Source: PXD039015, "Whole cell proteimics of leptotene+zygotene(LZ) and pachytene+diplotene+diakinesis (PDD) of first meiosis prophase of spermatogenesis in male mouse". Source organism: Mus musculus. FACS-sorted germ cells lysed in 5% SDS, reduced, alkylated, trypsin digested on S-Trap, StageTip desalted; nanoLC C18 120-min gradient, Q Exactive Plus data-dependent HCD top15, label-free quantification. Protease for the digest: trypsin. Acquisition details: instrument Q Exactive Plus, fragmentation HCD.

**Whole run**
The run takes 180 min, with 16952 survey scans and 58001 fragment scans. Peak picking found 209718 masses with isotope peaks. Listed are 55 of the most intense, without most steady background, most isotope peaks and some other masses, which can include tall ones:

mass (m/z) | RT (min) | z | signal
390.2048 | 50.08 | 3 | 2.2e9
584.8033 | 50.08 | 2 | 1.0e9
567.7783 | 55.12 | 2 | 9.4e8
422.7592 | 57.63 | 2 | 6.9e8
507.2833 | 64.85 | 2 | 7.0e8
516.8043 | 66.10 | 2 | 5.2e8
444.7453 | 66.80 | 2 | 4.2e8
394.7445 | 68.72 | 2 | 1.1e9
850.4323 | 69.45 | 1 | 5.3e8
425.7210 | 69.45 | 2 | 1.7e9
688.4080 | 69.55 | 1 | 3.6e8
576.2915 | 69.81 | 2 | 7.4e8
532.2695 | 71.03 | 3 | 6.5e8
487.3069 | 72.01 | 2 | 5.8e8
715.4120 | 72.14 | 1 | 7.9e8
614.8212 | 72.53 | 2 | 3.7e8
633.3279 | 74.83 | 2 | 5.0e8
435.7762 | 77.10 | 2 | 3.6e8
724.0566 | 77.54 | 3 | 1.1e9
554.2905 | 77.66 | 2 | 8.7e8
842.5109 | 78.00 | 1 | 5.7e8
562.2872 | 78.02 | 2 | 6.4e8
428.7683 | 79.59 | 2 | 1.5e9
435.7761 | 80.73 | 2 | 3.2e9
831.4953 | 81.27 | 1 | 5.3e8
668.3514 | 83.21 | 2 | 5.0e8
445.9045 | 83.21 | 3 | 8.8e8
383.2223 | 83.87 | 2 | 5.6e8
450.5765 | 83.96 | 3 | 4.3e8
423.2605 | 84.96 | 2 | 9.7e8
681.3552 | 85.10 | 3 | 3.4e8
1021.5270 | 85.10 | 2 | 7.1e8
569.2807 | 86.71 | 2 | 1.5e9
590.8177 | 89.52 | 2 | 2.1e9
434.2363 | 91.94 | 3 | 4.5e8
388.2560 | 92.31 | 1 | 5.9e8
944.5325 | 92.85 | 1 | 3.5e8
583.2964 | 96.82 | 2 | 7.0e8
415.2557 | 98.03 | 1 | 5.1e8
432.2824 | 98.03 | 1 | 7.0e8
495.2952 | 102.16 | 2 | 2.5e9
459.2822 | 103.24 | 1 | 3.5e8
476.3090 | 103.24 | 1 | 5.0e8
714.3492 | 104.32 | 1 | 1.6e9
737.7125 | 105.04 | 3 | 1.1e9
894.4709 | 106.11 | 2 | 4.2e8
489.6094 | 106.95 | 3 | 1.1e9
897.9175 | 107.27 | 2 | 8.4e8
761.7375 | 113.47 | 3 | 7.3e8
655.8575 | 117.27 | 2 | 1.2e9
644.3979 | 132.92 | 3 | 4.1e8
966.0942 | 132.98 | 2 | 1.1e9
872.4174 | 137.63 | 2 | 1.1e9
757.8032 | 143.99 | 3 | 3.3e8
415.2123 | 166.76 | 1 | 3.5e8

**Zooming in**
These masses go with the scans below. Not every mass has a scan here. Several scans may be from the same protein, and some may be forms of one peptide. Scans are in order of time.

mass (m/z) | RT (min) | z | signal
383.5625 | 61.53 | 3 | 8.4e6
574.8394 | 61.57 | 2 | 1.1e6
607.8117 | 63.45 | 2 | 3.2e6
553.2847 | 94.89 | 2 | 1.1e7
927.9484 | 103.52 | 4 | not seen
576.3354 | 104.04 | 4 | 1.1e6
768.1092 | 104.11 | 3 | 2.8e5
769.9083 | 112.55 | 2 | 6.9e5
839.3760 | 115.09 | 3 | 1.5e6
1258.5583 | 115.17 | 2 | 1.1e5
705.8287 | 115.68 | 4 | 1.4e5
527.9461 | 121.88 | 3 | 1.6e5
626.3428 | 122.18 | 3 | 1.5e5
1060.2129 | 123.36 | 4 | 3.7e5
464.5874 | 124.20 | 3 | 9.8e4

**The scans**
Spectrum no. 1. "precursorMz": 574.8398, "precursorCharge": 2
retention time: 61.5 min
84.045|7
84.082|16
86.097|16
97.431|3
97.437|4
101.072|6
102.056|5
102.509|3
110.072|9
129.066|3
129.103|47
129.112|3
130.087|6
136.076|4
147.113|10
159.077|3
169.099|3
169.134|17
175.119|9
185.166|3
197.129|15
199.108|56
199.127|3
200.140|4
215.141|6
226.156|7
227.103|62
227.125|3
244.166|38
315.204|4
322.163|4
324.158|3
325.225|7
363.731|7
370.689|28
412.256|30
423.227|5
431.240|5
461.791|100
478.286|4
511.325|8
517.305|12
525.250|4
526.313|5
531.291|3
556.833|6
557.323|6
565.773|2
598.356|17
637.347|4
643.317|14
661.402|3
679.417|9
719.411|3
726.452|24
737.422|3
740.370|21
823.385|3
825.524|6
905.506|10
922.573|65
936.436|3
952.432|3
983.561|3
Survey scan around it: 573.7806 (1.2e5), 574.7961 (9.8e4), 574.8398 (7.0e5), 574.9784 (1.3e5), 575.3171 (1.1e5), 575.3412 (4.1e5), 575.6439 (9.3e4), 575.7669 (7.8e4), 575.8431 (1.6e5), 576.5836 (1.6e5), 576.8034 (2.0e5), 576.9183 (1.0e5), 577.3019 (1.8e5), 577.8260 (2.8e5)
Assignments: y1 +K (147.113), y2 +P (244.166), y3 +A (315.204), y4 +P (412.256), y5 +V (511.325), y6 +S (598.356), y7 +K (726.452), y7++ (363.731), y8 +V (825.524), y9 +P (922.573), y9++ (461.791), y10++ +E (526.313), b2 +PE (227.103), b3 +P (324.158), b4 +V (423.227), b7 +KSV (737.422), b9 +PA (905.506), y1-H2O (129.103), y1-NH3 (130.087), y2-H2O (226.156), y10-H2O++ (517.305), b7-H2O (719.411), a2 (199.108), internal PA (169.099), internal PV-CO (169.134), internal PV (197.129), internal PVK (325.225), Imm-E-H2O (84.045), Imm-K-NH3 (84.082), Imm-E (102.056)
What it could be:
* PEPVKSVPAPK (confident)

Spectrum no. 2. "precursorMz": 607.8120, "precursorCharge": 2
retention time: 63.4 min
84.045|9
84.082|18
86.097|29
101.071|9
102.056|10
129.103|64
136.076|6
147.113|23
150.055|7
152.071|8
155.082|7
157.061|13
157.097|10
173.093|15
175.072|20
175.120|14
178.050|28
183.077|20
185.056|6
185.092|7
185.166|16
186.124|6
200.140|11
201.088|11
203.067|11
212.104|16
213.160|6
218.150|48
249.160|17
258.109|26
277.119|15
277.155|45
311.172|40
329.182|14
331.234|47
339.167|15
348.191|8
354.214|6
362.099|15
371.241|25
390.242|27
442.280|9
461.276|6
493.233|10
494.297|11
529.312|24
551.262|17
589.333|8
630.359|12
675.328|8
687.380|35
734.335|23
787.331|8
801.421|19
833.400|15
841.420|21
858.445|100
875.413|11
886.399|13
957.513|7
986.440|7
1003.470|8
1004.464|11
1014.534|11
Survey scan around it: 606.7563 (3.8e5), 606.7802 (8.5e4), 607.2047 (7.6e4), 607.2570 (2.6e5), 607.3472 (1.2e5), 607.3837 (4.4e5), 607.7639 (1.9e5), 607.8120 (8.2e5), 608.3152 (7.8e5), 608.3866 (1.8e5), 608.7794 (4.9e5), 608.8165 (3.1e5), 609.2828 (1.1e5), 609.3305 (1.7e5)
Assignments: y1 +R (175.120), y3 +PV (371.241), y4 +A (442.280), y5 +S (529.312), y6 +T (630.359), y7 +G (687.380), y8 +N (801.421), y9 +G (858.445), y10 +V (957.513), y11 +G (1014.534), b2 +EA (201.088), b3 +G (258.109), y3-NH3 (354.214), y9-NH3 (841.420), b2-H2O (183.077), b4-H2O (339.167), a1 (102.056), a2 (173.093), Imm-E-H2O (84.045)
What it could be:
* EAGVGNGTSAPVR (confident)

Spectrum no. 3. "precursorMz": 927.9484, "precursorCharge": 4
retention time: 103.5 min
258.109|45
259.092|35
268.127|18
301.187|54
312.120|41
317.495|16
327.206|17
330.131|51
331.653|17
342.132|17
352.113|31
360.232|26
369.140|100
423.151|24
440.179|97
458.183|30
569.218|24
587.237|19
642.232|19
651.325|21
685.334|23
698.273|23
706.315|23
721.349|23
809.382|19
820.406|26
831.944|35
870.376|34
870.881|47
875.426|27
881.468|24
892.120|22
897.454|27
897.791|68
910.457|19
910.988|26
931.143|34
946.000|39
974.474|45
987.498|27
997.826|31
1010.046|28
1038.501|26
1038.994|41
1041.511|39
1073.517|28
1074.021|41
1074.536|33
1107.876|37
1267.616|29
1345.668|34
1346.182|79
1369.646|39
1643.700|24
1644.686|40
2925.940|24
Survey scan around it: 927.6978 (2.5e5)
Assignments: y16++ (831.944), y17++ +V (881.468), y26++ (1345.668), y26+++ (897.454), y27+++ +T (931.143), y29+++ +AE (997.826), b2 +EQ (258.109), b4 +EA (458.183), b5 +E (587.237), b3-H2O (369.140), b4-H2O (440.179), b5-H2O (569.218), b6-H2O (698.273), internal EAE-H2O (312.120), internal EAE (330.131), y26+++ iso1 (897.791)
What it could be:
* EQEAEEAETPSTEEKEAGVGNGTSAPVRLPFSGFR as its M+2 isotope (possible)

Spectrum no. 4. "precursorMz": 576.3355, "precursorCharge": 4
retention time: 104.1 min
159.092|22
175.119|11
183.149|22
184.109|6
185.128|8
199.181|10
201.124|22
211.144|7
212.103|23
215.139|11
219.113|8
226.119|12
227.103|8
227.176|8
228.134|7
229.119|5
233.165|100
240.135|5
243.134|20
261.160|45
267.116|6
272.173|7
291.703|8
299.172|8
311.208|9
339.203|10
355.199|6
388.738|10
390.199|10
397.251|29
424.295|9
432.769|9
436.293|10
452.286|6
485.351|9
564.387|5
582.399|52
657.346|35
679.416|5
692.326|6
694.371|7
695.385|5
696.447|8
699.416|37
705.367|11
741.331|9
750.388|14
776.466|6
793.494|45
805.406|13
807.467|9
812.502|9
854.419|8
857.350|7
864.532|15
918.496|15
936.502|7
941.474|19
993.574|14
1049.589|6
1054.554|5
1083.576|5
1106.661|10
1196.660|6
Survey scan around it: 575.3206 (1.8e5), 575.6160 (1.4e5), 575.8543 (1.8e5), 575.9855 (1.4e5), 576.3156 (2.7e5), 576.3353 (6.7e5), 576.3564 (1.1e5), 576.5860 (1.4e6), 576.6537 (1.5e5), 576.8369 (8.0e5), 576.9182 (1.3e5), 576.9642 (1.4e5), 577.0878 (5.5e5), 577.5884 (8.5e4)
Assignments: y4 (485.351), y5 +P (582.399), y5++ (291.703), y6 +N (696.447), y7 +P (793.494), y7++ (397.251), y8 +A (864.532), y8++ (432.769), y9 +E (993.574), y10 +L (1106.661), b2 +FL (261.160), b9 (1083.576), b10 +I (1196.660), y6-NH3 (679.416), y7-NH3 (776.466), y7-NH3++ (388.738), a2 (233.165), internal PL-CO (183.149), internal PN-CO (184.109), internal LI-CO (199.181), internal PL (211.144), internal PN (212.103), internal LE-CO (215.139), internal EP (227.103), internal LI (227.176), internal LE (243.134), internal PEK (355.199), internal PPLK (436.293)
What it could be:
* FLEPEKPELILEAPNPPLKK (confident)
Further peaks fit a co-eluting peptide: GPALLPLSAGVR, charge 2, m/z 575.85; its peaks: y1 (175.119), b3 (226.119), b4 (339.203), b5 (452.286), y7 (699.416), y8 (812.502)

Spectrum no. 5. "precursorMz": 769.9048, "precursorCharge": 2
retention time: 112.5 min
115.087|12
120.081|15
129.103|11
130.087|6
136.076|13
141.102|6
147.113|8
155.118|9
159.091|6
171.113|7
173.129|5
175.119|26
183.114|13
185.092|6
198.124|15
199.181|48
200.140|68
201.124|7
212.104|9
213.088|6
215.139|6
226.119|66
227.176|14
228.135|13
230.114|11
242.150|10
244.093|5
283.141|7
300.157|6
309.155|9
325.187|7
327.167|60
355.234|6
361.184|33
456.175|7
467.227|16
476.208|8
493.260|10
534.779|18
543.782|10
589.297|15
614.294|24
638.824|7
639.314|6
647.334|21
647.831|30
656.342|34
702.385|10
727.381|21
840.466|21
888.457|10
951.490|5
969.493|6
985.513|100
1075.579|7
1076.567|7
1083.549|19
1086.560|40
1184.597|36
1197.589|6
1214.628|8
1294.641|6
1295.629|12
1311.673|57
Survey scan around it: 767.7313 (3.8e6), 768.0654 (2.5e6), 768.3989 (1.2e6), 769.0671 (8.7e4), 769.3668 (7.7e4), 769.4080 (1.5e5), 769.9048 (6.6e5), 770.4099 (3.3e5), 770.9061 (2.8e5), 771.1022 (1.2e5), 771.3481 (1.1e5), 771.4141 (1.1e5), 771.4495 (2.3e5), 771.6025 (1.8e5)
Assignments: y1 +R (175.119), y3 +GE (361.184), y4 +D (476.208), y5 +I (589.297), y6 +I (702.385), y7 +W (888.457), y8 +P (985.513), y8++ (493.260), y9 +T (1086.560), y9++ (543.782), y10 +Q (1214.628), y11 +P (1311.673), y11++ (656.342), b2 +NL (228.135), b3 +P (325.187), y9-H2O++ (534.779), y10-NH3 (1197.589), y11-NH3 (1294.641), y11-H2O++ (647.334), y11-NH3++ (647.831), a2 (200.140), internal PQ-CO (198.124), internal II-CO (199.181), internal QT-H2O (212.104), internal PQ (226.119), internal II (227.176), internal QT (230.114), internal PQT-H2O (309.155), internal PQT (327.167), Imm-W (159.091)
What it could be:
* NLPQTPWIIDGER (confident)

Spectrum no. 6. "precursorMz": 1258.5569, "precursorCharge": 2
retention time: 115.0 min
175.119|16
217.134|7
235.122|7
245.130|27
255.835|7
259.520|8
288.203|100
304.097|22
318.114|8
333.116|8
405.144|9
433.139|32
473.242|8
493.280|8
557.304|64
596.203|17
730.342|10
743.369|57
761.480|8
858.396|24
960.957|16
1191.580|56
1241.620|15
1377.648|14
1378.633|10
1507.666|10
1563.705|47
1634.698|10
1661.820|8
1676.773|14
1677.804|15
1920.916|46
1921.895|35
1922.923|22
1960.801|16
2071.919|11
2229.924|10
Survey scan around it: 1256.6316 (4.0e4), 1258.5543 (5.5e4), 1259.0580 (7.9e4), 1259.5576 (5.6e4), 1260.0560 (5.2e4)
Assignments: y1 +R (175.119), y2 +L (288.203), y5 +PGD (557.304), y7 +GE (743.369), y8 +D (858.396), y11 +PHV (1191.580), y13 +GE (1377.648), y15 +GE (1563.705), y18 +PFI (1920.916), y18++ (960.957), b3 +DGM (304.097), b4 +E (433.139), b5 +Y (596.203), a4 (405.144), internal PF-CO (217.134), internal PF (245.130), internal GME (318.114)
What it could be:
* DGMEYPFIGEGEPHVDGEPGDLR (confident)

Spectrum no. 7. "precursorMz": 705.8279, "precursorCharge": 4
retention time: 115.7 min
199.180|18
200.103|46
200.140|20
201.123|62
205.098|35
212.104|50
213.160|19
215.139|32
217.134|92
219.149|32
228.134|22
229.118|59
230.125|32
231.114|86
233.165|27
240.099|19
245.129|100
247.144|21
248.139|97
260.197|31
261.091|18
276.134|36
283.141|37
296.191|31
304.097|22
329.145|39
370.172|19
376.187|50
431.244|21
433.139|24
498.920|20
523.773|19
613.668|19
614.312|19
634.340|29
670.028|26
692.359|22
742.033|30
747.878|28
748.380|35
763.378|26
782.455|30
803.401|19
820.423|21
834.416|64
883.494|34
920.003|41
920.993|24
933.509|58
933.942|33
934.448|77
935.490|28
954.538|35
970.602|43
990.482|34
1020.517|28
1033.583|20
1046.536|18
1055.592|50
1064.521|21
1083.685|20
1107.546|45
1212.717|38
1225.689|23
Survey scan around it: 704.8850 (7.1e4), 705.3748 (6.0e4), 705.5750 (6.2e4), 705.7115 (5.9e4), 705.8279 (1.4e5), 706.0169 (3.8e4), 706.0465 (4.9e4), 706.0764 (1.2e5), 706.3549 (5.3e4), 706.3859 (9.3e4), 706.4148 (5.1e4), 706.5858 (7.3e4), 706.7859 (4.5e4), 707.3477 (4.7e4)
Assignments: y4++ (296.191), y9 (1046.536), y9++ (523.773), y13++ (747.878), y13+++ (498.920), y17++ (933.942), y18++ +I (990.482), y20+++ +PF (742.033), b3 +DGM (304.097), b4 +E (433.139), y13++ iso1 (748.380), y17++ iso1 (934.448)
What it could be:
* DGMEYPFIGEGEPHVDGEPGDLRFR as its M+1 isotope (probable)

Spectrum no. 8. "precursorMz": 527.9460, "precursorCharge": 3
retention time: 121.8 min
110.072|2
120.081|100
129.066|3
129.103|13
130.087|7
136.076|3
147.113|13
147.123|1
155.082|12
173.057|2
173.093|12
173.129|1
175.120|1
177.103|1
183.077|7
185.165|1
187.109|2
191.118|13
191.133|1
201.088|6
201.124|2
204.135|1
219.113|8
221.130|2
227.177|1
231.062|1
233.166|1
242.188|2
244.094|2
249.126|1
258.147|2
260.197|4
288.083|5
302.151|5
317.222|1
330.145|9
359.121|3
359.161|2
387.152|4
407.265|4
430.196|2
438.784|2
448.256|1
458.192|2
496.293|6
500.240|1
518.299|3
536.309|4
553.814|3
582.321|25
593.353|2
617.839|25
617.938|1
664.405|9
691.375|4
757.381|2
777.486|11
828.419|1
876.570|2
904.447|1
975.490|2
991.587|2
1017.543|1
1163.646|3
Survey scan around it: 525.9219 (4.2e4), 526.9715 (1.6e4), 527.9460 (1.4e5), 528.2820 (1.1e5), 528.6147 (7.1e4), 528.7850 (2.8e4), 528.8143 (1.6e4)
Assignments: y1 +K (147.113), y2 +L (260.197), y3 +F (407.265), y3++ (204.135), y4 +E (536.309), y5 +K (664.405), y6 +I (777.486), y7 +V (876.570), y7++ (438.784), y8 +D (991.587), y8++ (496.293), y9++ +D (553.814), y10 +G (1163.646), y10++ (582.321), y11++ +A (617.839), y12++ +F (691.375), b2 +EA (201.088), y1-H2O (129.103), y1-NH3 (130.087), y2-H2O (242.188), y4-H2O (518.299), b2-H2O (183.077), b3-H2O (330.145), a2 (173.093), internal AG (129.066), internal GD (173.057), internal AF-CO (191.118), internal AF (219.113), internal DD (231.062), internal AGD (244.094), internal KE (258.147), internal GDD (288.083), internal AGDD (359.121), internal GDDV (387.152), Imm-F (120.081)
What it could be:
* EAFAGDDVIKEFLK (confident)

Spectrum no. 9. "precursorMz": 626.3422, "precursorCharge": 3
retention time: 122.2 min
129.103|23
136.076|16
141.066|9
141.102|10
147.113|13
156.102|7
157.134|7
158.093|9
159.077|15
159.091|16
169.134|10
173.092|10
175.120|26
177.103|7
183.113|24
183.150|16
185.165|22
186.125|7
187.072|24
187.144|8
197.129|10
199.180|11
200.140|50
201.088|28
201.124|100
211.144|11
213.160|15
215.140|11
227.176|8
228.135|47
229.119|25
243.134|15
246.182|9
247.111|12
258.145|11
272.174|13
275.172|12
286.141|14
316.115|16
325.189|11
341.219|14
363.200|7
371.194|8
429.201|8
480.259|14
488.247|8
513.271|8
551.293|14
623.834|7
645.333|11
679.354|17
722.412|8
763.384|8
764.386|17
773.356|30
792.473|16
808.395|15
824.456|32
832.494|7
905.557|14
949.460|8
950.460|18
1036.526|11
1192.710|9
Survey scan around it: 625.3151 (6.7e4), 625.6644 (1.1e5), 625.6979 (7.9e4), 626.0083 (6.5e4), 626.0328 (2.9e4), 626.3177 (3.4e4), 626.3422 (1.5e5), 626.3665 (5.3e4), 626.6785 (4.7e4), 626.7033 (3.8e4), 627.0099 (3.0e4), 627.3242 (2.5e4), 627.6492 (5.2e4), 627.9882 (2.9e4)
Assignments: y1 +K (147.113), y2 +Q (275.172), y12++ (722.412), y14++ +GF (824.456), b2 +DI (229.119), b3 +G (286.141), y1-H2O (129.103), a2 (201.124), a3 (258.145)
What it could be:
* DIGFLDDLKDLKIDQK as its M+1 isotope (likely)

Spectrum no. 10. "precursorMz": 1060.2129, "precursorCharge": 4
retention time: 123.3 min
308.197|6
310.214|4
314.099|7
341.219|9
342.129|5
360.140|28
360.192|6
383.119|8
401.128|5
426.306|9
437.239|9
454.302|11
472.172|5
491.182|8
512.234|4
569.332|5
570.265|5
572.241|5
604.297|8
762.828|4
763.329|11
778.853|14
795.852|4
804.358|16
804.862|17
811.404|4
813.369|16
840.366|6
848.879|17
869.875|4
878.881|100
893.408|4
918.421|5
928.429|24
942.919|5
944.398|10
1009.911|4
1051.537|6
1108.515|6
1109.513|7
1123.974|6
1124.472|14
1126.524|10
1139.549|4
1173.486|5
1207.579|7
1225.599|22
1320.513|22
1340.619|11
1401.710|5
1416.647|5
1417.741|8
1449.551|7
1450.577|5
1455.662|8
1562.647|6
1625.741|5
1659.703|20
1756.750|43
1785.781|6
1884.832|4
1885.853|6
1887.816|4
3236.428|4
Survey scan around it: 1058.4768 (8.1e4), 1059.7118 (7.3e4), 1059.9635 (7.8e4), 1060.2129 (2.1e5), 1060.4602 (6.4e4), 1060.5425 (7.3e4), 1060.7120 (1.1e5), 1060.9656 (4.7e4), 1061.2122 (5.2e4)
Assignments: none
What it could be: no reliable match

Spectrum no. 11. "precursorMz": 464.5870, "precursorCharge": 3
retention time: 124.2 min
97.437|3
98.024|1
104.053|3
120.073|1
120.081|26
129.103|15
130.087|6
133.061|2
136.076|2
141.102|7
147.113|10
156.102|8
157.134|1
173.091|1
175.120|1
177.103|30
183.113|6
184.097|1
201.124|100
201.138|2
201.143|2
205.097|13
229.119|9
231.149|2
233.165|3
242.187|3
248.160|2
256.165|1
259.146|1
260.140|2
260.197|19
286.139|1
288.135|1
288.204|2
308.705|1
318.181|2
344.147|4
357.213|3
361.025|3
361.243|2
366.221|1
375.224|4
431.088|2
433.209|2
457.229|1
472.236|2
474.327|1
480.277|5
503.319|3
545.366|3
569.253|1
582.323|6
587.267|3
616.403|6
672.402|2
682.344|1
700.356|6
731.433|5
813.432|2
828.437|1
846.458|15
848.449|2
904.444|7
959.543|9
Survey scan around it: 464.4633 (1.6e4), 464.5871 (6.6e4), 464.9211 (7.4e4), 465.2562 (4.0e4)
Assignments: y1 +K (147.113), y2 +L (260.197), y3 +D (375.224), y4 +K (503.319), y5 +L (616.403), y5++ (308.705), y6 +D (731.433), y6++ (366.221), y7 +D (846.458), y8 +L (959.543), y8++ (480.277), y10++ +GF (582.323), b2 +DI (229.119), b3 +G (286.139), b4 +F (433.209), y1-H2O (129.103), y1-NH3 (130.087), y2-H2O (242.187), y3-H2O (357.213), a2 (201.124), internal GF-CO (177.103), internal GF (205.097), internal IGF (318.181), internal LDD (344.147), internal LDDL (457.229), Imm-F (120.081)
What it could be:
* DIGFLDDLKDLK (confident)

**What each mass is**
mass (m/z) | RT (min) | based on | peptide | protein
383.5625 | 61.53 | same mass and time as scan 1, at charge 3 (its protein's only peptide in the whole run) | PEPVKSVPAPK | Hist1h2bp (rests on one peptide)
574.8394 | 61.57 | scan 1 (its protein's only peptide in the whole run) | PEPVKSVPAPK | Hist1h2bp (rests on one peptide)
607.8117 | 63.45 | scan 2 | EAGVGNGTSAPVR | Dcps
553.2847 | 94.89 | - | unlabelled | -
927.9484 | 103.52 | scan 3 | EQEAEEAETPSTEEKEAGVGNGTSAPVRLPFSGFR as its M+2 isotope (uncertain) | Dcps, if the peptide is right
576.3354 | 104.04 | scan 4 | FLEPEKPELILEAPNPPLKK | Pus10
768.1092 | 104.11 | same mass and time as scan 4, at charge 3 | FLEPEKPELILEAPNPPLKK | Pus10
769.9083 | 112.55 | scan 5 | NLPQTPWIIDGER | Pus10
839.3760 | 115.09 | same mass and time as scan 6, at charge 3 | DGMEYPFIGEGEPHVDGEPGDLR | Dnajb11
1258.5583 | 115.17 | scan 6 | DGMEYPFIGEGEPHVDGEPGDLR | Dnajb11
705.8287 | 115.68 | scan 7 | DGMEYPFIGEGEPHVDGEPGDLRFR as its M+1 isotope | Dnajb11
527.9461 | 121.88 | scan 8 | EAFAGDDVIKEFLK | Utp14a
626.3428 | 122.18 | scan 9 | DIGFLDDLKDLKIDQK as its M+1 isotope (uncertain) | Pus10, if the peptide is right
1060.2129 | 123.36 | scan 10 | unlabelled | -
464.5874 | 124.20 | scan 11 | DIGFLDDLKDLK | Pus10

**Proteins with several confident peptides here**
- Scans 4, 5 and 11: 3 peptides of tRNA pseudouridine synthase Pus10 (Pus10, Q9D3U0). These scans cover residues 51-70, 298-310 and 426-437 of its 527 residues. Scan 9 may belong here too.
- Scans 6 and 7: 2 peptides of DnaJ homolog subfamily B member 11 (Dnajb11, Q99KV1). These scans cover residues 218-242 of its 358 residues.